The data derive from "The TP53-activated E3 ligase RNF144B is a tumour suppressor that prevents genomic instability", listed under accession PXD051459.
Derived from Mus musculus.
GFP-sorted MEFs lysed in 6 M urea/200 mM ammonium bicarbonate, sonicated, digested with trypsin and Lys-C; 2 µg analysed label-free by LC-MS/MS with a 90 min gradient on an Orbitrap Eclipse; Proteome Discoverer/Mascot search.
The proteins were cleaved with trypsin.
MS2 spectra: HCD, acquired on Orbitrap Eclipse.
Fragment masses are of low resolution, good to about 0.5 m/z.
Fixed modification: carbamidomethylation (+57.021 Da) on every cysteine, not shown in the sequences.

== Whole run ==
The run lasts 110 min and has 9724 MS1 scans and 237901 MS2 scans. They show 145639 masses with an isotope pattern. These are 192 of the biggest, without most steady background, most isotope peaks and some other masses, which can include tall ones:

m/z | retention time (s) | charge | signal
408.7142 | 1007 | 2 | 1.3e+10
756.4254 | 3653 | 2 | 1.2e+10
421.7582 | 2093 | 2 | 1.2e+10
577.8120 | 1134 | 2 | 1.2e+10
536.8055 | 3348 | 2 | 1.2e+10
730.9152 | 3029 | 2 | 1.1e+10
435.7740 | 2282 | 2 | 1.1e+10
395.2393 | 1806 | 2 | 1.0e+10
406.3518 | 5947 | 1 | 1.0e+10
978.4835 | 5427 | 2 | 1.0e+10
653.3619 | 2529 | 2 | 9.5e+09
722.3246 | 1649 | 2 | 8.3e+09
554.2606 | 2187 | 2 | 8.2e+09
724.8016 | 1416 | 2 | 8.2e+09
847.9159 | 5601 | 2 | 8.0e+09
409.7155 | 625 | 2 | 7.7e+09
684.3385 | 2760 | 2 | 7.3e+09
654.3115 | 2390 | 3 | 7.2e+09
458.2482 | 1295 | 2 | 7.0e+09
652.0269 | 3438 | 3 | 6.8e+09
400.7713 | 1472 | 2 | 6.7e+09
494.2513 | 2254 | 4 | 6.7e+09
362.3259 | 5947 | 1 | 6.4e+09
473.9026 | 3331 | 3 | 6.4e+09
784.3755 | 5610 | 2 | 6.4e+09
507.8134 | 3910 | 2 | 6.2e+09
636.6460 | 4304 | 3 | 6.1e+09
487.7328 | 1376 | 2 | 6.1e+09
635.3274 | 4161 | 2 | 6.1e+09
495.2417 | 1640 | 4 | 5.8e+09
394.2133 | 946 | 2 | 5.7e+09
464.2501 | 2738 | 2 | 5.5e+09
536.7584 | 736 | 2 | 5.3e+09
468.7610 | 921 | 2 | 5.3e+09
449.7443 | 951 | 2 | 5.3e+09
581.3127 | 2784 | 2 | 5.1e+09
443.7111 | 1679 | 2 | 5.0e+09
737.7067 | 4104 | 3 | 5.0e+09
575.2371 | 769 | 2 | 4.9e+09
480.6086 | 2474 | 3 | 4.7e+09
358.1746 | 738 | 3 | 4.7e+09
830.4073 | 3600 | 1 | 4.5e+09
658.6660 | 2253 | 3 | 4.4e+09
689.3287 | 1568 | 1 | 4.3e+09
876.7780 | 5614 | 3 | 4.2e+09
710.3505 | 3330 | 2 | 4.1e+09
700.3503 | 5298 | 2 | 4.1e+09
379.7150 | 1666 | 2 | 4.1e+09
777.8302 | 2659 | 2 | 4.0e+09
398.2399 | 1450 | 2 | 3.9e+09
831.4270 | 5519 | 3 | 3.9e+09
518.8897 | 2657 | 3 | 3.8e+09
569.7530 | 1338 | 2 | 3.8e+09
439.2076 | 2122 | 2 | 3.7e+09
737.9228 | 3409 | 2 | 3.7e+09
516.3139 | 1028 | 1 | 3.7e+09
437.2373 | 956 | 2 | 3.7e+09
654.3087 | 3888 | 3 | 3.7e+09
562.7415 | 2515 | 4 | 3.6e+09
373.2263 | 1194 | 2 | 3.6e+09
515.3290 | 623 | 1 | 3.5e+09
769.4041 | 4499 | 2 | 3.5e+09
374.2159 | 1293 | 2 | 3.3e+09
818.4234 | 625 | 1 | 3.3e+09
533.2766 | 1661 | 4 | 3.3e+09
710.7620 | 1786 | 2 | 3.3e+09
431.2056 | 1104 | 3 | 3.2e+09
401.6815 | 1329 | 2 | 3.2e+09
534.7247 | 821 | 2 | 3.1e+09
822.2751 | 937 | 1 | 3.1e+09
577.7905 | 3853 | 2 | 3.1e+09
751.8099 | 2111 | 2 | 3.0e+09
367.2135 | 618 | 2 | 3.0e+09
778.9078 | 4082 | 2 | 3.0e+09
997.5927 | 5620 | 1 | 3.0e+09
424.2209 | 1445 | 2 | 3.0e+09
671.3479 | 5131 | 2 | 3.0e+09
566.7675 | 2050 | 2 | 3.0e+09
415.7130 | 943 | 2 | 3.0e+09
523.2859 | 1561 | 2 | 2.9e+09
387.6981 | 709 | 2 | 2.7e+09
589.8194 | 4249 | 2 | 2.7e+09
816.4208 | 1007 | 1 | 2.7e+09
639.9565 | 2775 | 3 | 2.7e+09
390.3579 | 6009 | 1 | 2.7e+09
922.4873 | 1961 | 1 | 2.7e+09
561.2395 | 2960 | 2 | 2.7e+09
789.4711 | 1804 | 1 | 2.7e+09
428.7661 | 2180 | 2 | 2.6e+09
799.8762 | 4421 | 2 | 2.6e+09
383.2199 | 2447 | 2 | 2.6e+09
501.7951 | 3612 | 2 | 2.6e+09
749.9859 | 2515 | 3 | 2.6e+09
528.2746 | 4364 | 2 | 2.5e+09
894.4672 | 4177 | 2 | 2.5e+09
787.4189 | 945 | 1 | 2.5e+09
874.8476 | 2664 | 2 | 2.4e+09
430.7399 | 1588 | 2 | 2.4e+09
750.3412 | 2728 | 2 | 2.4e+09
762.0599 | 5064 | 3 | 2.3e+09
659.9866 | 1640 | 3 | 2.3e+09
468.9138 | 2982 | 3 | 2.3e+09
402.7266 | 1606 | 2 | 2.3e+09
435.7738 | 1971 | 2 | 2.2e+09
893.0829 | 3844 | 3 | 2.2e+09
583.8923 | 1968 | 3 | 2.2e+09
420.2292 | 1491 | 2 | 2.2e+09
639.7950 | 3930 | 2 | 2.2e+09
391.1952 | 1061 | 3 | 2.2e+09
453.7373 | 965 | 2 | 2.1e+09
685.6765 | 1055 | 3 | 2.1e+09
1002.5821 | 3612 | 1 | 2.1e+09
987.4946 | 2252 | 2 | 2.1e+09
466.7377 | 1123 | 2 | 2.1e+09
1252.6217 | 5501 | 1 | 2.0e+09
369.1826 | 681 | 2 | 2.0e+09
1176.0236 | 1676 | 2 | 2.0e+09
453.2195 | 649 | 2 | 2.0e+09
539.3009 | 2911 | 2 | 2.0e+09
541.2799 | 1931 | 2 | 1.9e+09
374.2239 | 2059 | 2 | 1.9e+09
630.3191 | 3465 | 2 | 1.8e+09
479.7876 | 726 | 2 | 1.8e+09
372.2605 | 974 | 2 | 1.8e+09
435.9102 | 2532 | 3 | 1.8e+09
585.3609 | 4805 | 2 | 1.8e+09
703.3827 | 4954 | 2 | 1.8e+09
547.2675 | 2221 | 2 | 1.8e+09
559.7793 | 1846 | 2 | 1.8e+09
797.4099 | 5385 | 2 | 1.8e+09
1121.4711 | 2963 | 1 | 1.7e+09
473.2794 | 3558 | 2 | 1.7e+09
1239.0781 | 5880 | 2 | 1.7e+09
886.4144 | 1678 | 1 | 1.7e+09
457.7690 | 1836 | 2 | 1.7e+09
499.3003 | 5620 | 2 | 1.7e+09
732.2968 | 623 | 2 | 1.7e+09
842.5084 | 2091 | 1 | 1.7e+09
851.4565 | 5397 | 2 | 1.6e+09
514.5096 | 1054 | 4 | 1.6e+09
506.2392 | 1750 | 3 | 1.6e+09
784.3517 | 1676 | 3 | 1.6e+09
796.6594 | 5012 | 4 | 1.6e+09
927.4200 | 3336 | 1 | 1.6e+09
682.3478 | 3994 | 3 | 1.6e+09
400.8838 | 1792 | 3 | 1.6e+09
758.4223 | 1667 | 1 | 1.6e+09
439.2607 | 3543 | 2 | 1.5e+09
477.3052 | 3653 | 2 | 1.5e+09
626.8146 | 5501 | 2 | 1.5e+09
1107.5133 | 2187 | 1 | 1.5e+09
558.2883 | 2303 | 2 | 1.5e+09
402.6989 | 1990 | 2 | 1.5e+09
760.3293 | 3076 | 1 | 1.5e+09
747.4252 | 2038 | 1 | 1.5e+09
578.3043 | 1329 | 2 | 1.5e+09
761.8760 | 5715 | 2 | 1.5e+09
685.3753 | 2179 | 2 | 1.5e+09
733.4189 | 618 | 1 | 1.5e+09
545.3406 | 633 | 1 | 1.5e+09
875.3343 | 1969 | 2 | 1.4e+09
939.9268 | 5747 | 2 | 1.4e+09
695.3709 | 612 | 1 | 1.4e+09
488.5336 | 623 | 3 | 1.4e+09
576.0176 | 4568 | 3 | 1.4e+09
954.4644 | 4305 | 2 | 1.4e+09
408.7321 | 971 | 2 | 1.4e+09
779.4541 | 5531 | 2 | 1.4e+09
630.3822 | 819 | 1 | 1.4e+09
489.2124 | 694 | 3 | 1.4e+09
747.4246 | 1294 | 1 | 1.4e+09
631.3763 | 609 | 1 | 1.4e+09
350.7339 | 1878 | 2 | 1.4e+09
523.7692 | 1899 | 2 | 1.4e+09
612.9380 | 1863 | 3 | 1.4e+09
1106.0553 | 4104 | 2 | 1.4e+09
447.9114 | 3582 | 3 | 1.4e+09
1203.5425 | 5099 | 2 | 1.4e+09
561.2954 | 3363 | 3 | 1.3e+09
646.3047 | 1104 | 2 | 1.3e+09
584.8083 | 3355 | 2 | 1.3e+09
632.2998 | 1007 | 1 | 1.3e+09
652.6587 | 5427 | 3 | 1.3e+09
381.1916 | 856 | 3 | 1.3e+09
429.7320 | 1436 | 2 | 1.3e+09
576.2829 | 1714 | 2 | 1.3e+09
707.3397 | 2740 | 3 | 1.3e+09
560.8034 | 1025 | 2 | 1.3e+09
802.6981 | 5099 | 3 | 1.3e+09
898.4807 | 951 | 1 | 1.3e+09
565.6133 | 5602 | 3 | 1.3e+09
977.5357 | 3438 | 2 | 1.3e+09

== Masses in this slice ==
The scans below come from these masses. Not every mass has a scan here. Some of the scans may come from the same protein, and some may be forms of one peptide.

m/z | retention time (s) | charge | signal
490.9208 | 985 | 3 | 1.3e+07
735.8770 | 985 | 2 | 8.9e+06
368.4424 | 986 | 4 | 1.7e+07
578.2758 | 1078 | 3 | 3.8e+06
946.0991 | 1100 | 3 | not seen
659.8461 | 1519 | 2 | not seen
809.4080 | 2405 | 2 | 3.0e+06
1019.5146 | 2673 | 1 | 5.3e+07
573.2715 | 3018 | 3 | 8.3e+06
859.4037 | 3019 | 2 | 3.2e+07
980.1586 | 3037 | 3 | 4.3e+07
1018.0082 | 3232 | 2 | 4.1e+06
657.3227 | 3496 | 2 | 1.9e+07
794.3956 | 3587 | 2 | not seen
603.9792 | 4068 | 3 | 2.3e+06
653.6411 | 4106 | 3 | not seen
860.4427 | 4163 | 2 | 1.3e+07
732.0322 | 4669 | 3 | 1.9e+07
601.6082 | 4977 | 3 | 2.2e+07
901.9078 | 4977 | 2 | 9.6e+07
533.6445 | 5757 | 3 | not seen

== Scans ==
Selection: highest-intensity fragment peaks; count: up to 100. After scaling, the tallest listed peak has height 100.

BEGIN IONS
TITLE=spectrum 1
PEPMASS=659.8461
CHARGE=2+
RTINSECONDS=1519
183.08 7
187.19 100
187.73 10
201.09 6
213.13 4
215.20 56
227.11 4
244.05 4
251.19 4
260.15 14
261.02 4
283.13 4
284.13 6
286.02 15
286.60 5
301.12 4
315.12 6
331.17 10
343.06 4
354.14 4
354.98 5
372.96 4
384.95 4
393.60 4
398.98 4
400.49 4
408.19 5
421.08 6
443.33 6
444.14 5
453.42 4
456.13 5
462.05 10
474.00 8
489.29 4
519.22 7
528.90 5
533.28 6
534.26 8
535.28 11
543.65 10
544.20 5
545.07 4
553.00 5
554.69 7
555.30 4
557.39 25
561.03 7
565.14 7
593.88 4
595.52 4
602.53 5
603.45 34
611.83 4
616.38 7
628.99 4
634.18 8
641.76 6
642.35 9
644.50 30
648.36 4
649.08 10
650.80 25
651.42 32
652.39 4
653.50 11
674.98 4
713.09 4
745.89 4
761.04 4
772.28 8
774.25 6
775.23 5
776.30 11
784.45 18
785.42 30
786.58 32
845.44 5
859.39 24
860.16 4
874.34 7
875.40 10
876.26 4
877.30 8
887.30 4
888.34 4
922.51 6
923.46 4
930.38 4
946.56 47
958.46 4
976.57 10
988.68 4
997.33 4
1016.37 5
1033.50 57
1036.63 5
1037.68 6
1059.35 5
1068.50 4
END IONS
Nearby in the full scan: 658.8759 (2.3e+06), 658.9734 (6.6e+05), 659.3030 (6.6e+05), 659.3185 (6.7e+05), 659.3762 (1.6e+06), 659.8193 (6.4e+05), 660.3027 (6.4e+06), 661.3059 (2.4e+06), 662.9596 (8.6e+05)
Proposed peptide: TLASSSQSPEAIK (99%)
From: Dual E2 ubiquitin-conjugating enzyme/E3 ubiquitin-protein ligase BIRC6 (Birc6, O88738)
Peak identities:
a2	187.19
y10	1033.50
b2	215.20
y9	946.56
y6	644.50
y5	557.39
precursor-H2O++	650.80
y8 or b9	859.39
b3	286.02
y2	260.15
y3	331.17
b11	1059.35

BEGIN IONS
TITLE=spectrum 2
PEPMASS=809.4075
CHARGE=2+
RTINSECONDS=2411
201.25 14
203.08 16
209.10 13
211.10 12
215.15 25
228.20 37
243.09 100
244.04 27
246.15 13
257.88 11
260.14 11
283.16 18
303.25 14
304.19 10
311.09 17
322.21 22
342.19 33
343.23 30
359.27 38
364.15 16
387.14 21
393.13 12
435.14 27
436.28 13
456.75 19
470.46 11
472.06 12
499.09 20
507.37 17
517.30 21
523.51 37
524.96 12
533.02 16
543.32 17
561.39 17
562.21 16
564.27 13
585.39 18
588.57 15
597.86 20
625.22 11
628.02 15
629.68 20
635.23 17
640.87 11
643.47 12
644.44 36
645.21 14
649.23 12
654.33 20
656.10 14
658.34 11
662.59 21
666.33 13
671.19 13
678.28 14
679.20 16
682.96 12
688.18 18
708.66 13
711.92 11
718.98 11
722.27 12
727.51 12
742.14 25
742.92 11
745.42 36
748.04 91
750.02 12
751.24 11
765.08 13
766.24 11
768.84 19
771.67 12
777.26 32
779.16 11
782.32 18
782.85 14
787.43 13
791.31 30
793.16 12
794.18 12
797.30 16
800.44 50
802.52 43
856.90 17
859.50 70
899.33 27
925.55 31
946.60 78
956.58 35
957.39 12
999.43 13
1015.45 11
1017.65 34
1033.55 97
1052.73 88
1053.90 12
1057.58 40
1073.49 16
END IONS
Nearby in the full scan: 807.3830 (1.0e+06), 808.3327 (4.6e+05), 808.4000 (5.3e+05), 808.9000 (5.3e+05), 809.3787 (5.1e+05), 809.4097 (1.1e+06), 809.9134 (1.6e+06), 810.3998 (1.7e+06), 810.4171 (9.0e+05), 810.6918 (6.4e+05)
Proposed peptide: IEVQDSSGGTTALRPS (99%)
From: DNA damage-binding protein 1 (Ddb1, Q3U1J4)
Peak identities:
b2	243.09
y11	1033.55
y10	946.60
y9	859.50
precursor-H2O++	800.44
y8	802.52
y3	359.27
y7	745.42
y6	644.44
b3	342.19
a2	215.15
b6-H2O	654.33
b5	585.39
y5	543.32
y2	203.08

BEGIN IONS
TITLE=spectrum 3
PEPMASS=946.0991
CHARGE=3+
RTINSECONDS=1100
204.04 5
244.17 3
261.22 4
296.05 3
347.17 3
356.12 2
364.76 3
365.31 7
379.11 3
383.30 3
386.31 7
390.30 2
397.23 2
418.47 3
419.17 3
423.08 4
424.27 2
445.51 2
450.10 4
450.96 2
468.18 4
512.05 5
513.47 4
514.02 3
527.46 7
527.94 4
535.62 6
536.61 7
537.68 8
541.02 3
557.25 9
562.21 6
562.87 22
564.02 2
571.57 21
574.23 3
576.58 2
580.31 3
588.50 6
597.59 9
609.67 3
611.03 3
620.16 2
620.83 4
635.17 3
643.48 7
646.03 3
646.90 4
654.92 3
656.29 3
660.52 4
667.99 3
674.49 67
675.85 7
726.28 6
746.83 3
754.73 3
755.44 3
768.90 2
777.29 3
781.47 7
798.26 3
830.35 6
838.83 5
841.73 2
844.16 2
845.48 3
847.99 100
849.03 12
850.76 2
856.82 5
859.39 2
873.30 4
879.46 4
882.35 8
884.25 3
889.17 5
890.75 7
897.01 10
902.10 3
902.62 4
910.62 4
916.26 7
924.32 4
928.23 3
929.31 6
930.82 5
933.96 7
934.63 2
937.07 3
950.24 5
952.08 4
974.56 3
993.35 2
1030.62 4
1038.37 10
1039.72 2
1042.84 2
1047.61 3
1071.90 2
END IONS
Proposed peptide: HARPPDPPTTAPPDSSSSSTNSGSQDNK at M+1 (99%)
From: Cdc42-interacting protein 4 (Trip10, Q8CJ53)
Peak identities:
y17++	847.99
b6	674.49
y11++	562.87
b11++ or b17+++	571.57
b3	365.31
y2	261.22

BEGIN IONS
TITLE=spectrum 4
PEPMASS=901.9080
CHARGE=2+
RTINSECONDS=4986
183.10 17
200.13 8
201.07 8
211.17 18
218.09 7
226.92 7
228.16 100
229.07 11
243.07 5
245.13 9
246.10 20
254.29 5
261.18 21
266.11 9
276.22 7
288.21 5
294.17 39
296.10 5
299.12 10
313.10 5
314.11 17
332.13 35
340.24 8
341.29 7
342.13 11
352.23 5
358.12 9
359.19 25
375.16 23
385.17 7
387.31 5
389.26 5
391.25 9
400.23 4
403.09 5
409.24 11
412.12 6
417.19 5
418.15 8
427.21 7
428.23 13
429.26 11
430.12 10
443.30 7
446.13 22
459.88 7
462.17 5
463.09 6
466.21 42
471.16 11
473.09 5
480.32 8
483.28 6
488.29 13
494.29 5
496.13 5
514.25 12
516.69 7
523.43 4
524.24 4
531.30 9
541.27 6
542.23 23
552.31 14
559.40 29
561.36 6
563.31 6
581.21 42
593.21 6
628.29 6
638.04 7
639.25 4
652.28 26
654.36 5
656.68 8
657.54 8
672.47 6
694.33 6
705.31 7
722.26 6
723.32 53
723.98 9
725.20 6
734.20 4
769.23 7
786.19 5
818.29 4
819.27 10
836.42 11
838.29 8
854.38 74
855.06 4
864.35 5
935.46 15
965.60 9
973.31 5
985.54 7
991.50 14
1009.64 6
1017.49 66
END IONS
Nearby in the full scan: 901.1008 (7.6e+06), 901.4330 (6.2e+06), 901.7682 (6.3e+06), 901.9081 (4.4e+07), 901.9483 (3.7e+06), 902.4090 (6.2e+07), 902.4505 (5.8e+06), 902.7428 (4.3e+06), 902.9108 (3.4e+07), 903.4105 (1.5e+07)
Proposed peptide: LNMEAINYMAADGDFK (99%)
From: Galectin-1 (Lgals1, P16045)
Peak identities:
b2	228.16
y8	854.38
y9	1017.49
y7	723.32
y5	581.21
y4	466.21
y2	294.17
b5	559.40
y6	652.28
b3	359.19
b5-NH3	542.23
b2-NH3	211.17
b4	488.29
b3-NH3	342.13
y3	409.24
y8-H2O or y15-H2O++	836.42
b4-NH3	471.16
a5	531.30
y3-H2O	391.25
a2	200.13
y7-H2O	705.31
y2-H2O	276.22
y5-H2O	563.31
b5-H2O	541.27
b6	672.47
b6-H2O	654.36

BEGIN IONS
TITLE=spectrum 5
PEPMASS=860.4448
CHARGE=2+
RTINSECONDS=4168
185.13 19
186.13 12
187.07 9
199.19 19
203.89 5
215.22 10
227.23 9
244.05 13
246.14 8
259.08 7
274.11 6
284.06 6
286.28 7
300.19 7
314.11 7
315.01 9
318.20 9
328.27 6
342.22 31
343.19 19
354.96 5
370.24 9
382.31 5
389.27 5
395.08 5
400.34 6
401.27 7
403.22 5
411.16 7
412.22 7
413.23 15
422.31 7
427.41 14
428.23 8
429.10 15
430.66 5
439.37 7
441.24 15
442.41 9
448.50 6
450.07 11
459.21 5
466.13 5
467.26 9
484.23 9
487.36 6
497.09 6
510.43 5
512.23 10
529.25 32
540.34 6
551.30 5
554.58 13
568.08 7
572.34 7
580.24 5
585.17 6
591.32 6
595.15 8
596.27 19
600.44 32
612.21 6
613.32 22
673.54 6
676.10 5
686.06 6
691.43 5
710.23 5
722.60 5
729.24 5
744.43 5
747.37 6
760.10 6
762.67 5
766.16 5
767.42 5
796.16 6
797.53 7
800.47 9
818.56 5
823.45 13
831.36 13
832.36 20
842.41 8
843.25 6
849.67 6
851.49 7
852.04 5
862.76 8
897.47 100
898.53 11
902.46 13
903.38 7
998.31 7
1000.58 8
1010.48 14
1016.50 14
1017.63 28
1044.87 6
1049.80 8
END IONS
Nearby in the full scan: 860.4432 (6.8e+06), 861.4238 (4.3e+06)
Proposed peptide: ALGQNEPLPAEAPWAR (99%)
From: Rho guanine nucleotide exchange factor 2 (Arhgef2, Q60875)
Peak identities:
y8	897.47
y4	529.25
y5	600.44
a4	342.22
b6	613.32
b6-NH3	596.27
b2	185.13
y9	1010.48
b9-H2O	902.46
y10++	554.58
b8	823.45
y8 13C	898.53
y4-NH3	512.23
b5-NH3	467.26
b4	370.24
b5	484.23
y7	800.47
y2	246.14

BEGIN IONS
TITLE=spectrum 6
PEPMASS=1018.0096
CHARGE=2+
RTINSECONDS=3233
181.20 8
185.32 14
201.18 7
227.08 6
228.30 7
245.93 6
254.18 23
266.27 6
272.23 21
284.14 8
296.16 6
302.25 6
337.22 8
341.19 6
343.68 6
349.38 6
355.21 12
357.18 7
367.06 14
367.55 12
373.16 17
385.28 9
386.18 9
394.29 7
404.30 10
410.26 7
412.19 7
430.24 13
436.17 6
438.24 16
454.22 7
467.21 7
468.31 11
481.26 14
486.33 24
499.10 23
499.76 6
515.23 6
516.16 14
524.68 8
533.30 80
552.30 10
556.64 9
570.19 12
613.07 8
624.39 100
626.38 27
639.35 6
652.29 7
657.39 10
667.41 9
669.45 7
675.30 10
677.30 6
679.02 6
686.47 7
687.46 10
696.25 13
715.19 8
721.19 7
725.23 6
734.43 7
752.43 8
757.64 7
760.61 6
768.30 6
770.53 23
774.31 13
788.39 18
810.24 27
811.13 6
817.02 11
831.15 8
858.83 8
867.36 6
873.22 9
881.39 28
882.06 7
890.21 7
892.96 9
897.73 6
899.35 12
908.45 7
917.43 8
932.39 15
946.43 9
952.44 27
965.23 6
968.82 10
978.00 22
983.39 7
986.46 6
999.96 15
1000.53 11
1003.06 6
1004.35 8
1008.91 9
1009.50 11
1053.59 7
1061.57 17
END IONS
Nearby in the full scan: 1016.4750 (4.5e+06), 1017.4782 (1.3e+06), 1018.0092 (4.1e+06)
Proposed peptide: ALSLTGSGTPPTAANYPSSSR (99%)
From: Serine/arginine repetitive matrix protein 2 (Srrm2, Q8BTI8)
Peak identities:
y12++	624.39
y5	533.30
y8	881.39
y9	952.44
y7	810.24
b5	486.33
b3-H2O	254.18
b3	272.23
b9	788.39
y6	696.25
b5-H2O	468.31
b8	687.46
precursor-H2O++	1008.91
b4	385.28
a4	357.18
b8-H2O	669.45
y10	1053.59
y4	436.17
b10-H2O	867.36
y7 13C	811.13

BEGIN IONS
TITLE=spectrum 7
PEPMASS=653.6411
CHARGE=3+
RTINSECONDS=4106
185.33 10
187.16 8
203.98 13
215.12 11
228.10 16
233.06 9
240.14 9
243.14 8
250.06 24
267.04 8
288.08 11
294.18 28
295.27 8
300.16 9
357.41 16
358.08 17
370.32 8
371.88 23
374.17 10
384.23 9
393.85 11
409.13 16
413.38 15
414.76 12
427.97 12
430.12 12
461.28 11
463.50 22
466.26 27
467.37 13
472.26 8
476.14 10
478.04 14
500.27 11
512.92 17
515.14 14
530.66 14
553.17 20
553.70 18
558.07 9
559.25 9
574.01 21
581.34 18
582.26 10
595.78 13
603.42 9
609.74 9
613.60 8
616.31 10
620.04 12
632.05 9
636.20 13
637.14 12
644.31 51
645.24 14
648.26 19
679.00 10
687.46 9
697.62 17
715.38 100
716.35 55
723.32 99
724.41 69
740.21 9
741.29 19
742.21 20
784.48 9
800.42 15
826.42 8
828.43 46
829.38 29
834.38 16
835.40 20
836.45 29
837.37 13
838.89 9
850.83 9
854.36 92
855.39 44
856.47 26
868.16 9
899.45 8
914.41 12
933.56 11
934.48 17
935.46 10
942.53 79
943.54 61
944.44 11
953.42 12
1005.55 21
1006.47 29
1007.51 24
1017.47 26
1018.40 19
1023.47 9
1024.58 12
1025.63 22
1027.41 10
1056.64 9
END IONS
Against scan 4, this peptide measures about 156.10 Da heavier. Shared peaks include scan 4's y2, y3, y4, y5, y7, y8 and y9. Shifted by that mass: that scan's b2 to 384.23 (b3 here), b4 to 644.31 (b5 here), b5 to 715.38 (b6 here), b6 to 828.43 (b7 here).
Proposed peptide: RLNMEAINYMAADGDFK (99%)
From: Galectin-1 (Lgals1, P16045)
Peak identities:
b6	715.38
y7	723.32
y8	854.36
b8	942.53
b6 13C	716.35
b5	644.31
b7	828.43
y8 13C	855.39
b7 13C	829.38
y2	294.18
y4	466.26
y9	1017.47
y9 13C	1018.40
y5	581.34
y3	409.13
b5 13C	645.24
y8++	427.97
b7++	414.76
b3	384.23

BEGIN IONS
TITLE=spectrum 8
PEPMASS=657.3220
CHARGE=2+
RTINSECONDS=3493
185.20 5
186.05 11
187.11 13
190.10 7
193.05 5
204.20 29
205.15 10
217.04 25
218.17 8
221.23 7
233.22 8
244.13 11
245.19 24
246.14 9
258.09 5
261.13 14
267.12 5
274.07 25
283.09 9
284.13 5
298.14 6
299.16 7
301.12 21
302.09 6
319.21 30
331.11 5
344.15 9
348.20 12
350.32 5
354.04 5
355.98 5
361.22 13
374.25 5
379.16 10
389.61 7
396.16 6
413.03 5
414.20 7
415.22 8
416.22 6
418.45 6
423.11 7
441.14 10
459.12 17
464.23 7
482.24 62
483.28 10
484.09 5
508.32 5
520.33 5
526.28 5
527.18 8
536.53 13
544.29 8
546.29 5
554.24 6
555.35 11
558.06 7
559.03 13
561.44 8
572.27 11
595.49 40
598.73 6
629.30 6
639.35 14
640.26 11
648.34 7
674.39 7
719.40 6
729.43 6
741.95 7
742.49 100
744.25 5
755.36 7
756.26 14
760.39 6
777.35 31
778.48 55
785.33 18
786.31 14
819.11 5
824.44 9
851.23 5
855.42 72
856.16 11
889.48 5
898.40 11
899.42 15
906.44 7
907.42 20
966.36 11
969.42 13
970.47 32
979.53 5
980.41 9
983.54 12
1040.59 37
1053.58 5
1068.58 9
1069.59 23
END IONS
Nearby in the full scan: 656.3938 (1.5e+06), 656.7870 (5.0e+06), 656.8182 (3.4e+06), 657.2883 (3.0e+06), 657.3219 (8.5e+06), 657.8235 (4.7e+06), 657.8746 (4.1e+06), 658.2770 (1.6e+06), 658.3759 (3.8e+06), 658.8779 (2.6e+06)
Proposed peptide: SADGQIFIYDGK (99%)
From: WD repeat-containing protein 1 (Wdr1, O88342)
Peak identities:
y6	742.49
y7	855.42
y4	482.24
y5	595.49
y9	1040.59
y3	319.21
y2	204.20
b3	274.07
y3-H2O	301.12
b5	459.12
y2-NH3	187.11
y8	983.54
b6-NH3	555.35
b6	572.27
b5-H2O	441.14
y4 13C	483.28
y4-H2O	464.23
b7	719.40
b6-H2O	554.24
b4	331.11

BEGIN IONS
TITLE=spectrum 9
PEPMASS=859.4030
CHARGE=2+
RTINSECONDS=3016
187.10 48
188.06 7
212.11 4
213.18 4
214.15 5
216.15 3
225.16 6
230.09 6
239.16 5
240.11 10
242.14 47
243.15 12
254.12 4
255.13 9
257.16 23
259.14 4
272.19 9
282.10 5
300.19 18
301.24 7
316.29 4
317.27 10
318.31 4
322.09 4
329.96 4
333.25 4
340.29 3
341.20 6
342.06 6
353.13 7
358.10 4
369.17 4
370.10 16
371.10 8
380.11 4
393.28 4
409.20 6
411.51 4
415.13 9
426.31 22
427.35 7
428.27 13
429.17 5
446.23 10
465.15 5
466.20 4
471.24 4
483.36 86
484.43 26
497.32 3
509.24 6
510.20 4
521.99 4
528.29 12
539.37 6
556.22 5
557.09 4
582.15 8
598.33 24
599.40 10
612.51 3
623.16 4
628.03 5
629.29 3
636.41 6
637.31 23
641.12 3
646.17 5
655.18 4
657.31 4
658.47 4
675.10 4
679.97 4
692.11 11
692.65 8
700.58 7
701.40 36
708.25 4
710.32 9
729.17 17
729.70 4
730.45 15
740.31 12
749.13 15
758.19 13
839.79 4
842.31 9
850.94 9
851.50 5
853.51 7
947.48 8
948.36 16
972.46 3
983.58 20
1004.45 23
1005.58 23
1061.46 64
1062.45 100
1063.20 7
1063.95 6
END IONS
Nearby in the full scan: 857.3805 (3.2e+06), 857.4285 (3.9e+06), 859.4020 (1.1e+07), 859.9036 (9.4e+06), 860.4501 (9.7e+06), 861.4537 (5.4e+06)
Proposed peptide: SVLQQTGGSMMDGPGPR (99%)
From: Serine/arginine repetitive matrix protein 2 (Srrm2, Q8BTI8)
Peak identities:
y5	483.36
y11	1061.46
b2	187.10
y5 13C	484.43
y6	598.33
y10	1004.45
y4	426.31
b3	300.19
b4	428.27
a5	528.29
y6 13C	599.40
y2 or a3	272.19
y2-NH3	255.13
y9	947.48
y4 13C	427.35
y4-NH3	409.20
b5-NH3	539.37
b4 13C	429.17
b6	657.31
a6	629.29
b10-NH3	972.46

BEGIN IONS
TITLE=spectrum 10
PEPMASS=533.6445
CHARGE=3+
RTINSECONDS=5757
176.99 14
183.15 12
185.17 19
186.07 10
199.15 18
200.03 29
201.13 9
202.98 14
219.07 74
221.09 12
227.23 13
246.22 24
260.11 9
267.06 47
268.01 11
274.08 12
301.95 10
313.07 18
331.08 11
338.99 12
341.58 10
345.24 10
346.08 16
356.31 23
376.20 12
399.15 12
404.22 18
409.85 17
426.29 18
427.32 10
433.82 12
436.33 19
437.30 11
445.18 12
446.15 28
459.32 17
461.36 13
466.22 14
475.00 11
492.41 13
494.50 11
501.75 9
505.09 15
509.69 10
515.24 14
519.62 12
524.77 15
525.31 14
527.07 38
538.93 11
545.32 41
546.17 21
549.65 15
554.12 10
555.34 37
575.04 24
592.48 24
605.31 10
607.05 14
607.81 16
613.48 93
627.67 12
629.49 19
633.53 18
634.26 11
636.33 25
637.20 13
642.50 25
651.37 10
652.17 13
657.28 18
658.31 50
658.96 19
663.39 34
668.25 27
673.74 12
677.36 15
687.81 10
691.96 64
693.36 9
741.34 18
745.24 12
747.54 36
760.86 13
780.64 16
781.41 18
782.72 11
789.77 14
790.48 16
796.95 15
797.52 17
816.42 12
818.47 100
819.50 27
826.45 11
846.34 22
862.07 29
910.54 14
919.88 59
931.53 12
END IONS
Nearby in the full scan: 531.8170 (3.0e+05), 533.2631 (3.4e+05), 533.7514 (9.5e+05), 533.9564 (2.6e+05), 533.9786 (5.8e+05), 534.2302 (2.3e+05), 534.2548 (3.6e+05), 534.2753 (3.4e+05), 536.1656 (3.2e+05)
Proposed peptide: AQIIELLCIVDALK (99%)
From: CD2-associated protein (Cd2ap, Q9JLQ0)
Peak identities:
y7	818.47
y6	658.31
y5	545.32
b5	555.34
b2	200.03
y4	446.15
b6	668.25
y7 13C	819.50
b4	426.29
b3 or y3-H2O	313.07
b7	781.41
y7++	409.85
y8++	466.22
y8	931.53
y3	331.08
y2	260.11

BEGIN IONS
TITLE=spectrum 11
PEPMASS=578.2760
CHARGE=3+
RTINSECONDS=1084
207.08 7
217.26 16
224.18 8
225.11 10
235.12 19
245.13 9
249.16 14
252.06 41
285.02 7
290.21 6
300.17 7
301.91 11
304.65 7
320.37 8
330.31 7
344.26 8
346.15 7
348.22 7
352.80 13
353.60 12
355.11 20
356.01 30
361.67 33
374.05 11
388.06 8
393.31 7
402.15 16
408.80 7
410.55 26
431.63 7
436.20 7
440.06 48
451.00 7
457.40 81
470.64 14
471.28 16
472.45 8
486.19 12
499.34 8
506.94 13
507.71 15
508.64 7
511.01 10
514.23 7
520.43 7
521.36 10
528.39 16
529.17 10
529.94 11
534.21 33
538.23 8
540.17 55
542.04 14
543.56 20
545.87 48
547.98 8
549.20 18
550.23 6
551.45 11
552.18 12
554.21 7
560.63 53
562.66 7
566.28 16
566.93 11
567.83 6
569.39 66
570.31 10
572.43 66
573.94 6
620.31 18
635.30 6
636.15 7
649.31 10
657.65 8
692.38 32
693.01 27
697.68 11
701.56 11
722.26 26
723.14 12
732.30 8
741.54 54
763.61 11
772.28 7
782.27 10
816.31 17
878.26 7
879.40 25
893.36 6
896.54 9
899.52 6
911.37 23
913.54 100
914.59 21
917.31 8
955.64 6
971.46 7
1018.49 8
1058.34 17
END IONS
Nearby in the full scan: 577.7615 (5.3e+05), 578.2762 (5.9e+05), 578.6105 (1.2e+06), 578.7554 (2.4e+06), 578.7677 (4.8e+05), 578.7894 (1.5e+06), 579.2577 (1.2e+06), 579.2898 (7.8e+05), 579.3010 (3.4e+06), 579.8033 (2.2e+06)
Proposed peptide: NHS(ph)GSRTPPVALSSSR (60%) or NHSGSRT(ph)PPVALSSSR (20%) or NHSGS(ph)RTPPVALSSSR (15%)
The site of the modification is ambiguous.
From: Serine/arginine repetitive matrix protein 2 (Srrm2, Q8BTI8)
Peak identities for the first candidate:
y9	913.54
y9++	457.40
precursor-H2O+++	572.43
y14++	741.54
precursor-H3PO4+++	545.87
b2	252.06
b7-H3PO4++	361.67
b13++	693.01
b7-H3PO4	722.26
b7++ or b8-H3PO4++	410.55
y9 13C	914.59
y6	620.31
y5	549.20
y8	816.31
b9++ or y10++	507.71
b7-H3PO4 13C	723.14
y2-NH3	245.13
b8	917.31
a2	224.18
y4	436.20
y8++	408.80
y5 13C	550.23

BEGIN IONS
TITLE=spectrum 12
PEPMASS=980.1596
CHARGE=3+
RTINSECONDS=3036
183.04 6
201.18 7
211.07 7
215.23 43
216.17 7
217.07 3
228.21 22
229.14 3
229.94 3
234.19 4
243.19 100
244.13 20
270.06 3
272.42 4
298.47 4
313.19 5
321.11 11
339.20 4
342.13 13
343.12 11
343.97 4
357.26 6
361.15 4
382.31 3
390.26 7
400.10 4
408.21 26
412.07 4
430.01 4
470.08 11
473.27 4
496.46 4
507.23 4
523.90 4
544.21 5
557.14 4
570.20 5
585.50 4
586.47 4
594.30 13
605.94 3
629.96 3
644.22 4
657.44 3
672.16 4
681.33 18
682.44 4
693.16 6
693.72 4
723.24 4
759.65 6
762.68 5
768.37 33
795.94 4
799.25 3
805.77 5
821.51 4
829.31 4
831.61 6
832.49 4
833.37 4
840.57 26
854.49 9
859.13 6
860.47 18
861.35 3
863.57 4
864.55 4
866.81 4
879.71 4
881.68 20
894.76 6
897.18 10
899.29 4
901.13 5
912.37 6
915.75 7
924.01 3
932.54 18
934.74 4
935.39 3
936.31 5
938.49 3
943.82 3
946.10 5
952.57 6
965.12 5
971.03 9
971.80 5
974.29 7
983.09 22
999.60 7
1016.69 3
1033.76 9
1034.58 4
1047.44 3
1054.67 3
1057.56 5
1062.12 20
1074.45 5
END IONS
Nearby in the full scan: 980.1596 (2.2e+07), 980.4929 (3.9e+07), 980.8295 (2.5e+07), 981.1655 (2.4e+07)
Proposed peptide: IEVQDSSGGTTALRPSASTQALSSSVSSSK (99%)
From: DNA damage-binding protein 1 (Ddb1, Q3U1J4)
Peak identities:
b2	243.19
a2	215.23
y8	768.37
y17++	840.57
y4	408.21
y20++	983.09
y22++	1062.12
y9	881.68
y19++	932.54
y7	681.33
b3	342.13
y6	594.30
b4	470.08
y3	321.11
y18++	897.18
y21++	1033.76
y10	952.57
y5	507.23
y7 13C	682.44
y2	234.19

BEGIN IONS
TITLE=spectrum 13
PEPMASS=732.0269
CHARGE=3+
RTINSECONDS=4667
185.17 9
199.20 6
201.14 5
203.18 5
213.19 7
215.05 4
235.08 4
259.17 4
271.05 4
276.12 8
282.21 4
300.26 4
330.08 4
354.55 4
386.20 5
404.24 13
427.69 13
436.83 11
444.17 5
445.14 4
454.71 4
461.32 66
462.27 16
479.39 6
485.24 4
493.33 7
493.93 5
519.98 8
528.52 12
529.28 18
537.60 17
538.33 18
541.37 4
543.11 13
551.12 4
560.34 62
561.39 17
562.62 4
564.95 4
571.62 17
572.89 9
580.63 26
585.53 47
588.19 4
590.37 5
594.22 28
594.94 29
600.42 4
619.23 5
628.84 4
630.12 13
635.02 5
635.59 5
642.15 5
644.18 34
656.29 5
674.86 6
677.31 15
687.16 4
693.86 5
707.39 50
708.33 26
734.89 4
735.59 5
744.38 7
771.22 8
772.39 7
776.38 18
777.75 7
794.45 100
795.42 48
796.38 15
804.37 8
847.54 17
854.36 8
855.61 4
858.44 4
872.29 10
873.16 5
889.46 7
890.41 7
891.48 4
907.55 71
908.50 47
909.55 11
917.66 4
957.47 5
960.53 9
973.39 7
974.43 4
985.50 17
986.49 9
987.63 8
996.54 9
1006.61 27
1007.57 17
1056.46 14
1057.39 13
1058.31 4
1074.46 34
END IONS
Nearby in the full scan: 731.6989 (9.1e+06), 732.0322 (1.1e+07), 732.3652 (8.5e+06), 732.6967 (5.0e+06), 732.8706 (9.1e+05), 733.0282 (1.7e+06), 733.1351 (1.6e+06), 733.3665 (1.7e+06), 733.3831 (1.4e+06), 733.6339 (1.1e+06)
Proposed peptide: none found

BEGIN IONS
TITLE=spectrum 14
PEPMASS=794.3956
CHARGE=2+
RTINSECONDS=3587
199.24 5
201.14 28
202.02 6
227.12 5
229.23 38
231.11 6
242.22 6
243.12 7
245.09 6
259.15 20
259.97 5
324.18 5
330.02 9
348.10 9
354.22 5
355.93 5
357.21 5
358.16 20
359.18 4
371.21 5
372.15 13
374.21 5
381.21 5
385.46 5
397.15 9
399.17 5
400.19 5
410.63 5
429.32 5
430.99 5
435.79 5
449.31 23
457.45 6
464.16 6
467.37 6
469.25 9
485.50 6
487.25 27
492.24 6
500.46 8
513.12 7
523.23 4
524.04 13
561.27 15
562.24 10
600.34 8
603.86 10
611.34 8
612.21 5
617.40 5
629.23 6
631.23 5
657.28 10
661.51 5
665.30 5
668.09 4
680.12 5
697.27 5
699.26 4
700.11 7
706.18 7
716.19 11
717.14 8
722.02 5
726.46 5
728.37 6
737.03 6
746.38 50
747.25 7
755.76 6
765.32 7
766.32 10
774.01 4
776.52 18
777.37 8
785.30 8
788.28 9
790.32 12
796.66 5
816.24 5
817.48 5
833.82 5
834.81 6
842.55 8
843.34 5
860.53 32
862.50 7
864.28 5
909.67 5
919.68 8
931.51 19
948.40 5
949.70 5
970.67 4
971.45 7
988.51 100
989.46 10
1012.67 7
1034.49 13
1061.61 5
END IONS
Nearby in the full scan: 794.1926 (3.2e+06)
Proposed peptide: DLEELGANPSLTNSK (99%)
From: Dual E2 ubiquitin-conjugating enzyme/E3 ubiquitin-protein ligase BIRC6 (Birc6, O88738)
Peak identities:
y10	988.51
y7	746.38
b2	229.23
y8	860.53
a2	201.14
b4	487.25
y4	449.31
b3	358.16
y9	931.51
b6	657.28
y10 13C	989.46
y3	348.10
b4-H2O	469.25
b5	600.34
y7 13C	747.25
y10-NH3	971.45
b3 13C	359.18

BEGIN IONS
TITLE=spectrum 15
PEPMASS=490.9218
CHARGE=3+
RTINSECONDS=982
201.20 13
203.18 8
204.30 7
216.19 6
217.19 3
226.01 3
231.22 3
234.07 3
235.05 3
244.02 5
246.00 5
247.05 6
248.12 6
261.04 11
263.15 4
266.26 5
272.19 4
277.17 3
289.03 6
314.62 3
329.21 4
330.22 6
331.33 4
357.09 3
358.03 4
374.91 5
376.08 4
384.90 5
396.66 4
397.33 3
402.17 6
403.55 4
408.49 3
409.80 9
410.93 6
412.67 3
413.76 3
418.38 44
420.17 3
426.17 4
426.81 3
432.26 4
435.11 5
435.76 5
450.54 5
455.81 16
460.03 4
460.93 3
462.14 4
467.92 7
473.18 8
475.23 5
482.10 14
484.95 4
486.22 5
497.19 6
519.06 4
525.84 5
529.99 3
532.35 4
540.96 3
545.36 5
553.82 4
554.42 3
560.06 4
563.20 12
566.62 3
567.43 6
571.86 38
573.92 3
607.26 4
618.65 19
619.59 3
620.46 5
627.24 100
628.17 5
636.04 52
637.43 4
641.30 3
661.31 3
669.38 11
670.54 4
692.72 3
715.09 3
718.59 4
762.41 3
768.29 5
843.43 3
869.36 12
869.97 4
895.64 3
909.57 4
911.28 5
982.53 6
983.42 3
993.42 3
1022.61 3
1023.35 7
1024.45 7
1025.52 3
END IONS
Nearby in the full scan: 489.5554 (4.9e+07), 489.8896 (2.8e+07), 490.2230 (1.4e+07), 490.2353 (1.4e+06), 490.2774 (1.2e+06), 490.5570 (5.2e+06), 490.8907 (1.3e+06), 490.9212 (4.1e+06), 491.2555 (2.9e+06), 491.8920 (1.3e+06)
Proposed peptide: SIQCLTVHRN(deam)GGK (90%)
From: WD repeat-containing protein 1 (Wdr1, O88342)
Peak identities:
y11-H2O++ or y11-NH3++	627.24
y11++	636.04
y11-H2O+++	418.38
y10++	571.86
b2	201.20
y8	869.36
y10-H2O++ or y10-NH3++	563.20
y3	261.04
y6	669.38
y9	982.53
y6 13C	670.54
y5	532.35
b3	329.21
y9 13C	983.42

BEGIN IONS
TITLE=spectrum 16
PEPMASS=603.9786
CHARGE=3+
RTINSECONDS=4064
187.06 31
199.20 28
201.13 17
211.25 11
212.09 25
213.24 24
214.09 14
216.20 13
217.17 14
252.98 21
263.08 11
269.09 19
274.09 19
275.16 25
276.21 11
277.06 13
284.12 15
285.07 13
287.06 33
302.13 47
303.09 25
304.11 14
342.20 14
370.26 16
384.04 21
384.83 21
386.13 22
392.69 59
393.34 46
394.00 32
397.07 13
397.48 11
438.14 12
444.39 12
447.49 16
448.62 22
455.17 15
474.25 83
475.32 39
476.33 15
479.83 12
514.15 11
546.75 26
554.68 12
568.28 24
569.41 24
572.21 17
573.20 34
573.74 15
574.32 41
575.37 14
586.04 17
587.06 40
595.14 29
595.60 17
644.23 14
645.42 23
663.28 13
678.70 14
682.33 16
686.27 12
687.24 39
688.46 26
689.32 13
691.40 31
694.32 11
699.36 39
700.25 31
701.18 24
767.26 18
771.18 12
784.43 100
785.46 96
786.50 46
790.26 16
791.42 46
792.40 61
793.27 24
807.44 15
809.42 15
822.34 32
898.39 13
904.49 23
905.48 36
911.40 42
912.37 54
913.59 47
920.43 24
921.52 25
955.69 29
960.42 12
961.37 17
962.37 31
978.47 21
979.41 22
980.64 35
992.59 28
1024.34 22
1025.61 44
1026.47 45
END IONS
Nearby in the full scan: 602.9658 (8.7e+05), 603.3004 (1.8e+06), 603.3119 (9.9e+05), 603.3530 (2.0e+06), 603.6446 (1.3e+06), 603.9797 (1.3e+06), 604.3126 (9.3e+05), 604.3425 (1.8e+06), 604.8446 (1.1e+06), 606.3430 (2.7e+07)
Proposed peptide: Q(deam)VKESNPALGIDCLHK (50%) or QVKESN(deam)PALGIDCLHK (30%) or none of these (20%)
The site of the modification is ambiguous.
From: T-complex protein 1 subunit epsilon (Cct5, P80316)
Peak identities for the first candidate:
b7	784.43
b7++	392.69
y14++	791.42
y9	1026.47
b10	1025.61
b6	687.24
b5	573.20
b5++	287.06
b2-NH3	212.09
a2	201.13
y2	284.12
y3	397.07

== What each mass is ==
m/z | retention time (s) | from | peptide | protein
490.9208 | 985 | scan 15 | SIQCLTVHRN(deam)GGK | Wdr1
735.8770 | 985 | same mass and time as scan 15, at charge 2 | SIQCLTVHRN(deam)GGK | Wdr1
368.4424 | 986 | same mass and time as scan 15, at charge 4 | SIQCLTVHRN(deam)GGK | Wdr1
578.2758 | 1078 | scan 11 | NHS(ph)GSRTPPVALSSSR (site uncertain) | Srrm2
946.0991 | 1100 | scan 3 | HARPPDPPTTAPPDSSSSSTNSGSQDNK at M+1 | Trip10
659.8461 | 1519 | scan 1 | TLASSSQSPEAIK | Birc6
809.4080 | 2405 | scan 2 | IEVQDSSGGTTALRPS | Ddb1
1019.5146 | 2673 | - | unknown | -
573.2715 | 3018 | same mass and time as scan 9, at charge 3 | SVLQQTGGSMMDGPGPR | Srrm2
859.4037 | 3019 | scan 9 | SVLQQTGGSMMDGPGPR | Srrm2
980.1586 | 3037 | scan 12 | IEVQDSSGGTTALRPSASTQALSSSVSSSK | Ddb1
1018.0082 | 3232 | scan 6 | ALSLTGSGTPPTAANYPSSSR | Srrm2
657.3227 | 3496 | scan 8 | SADGQIFIYDGK | Wdr1
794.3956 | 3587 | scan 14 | DLEELGANPSLTNSK | Birc6
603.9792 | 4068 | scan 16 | Q(deam)VKESNPALGIDCLHK (site uncertain) | Cct5
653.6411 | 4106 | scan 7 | RLNMEAINYMAADGDFK | Lgals1
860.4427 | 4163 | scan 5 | ALGQNEPLPAEAPWAR | Arhgef2
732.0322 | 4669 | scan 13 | unknown | -
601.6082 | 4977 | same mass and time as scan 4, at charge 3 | LNMEAINYMAADGDFK | Lgals1
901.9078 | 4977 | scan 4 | LNMEAINYMAADGDFK | Lgals1
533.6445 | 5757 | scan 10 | AQIIELLCIVDALK | Cd2ap

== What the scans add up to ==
- Scans 1 and 14: 2 peptides of Dual E2 ubiquitin-conjugating enzyme/E3 ubiquitin-protein ligase BIRC6 (Birc6, O88738). These scans cover residues 537-551 and 3635-3647 of its 4882 residues.
- Scans 2 and 12: 2 peptides of DNA damage-binding protein 1 (Ddb1, Q3U1J4). These scans cover residues 740-769 of its 1140 residues.
- Scans 4 and 7: 2 peptides of Galectin-1 (Lgals1, P16045). These scans cover residues 112-128 of its 135 residues.
- Scans 6, 9 and 11: 3 peptides of Serine/arginine repetitive matrix protein 2 (Srrm2, Q8BTI8). These scans cover residues 2050-2065, 2099-2115 and 2260-2280 of its 2703 residues.
- Scans 8 and 15: 2 peptides of WD repeat-containing protein 1 (Wdr1, O88342). These scans cover residues 208-219 and 322-334 of its 606 residues.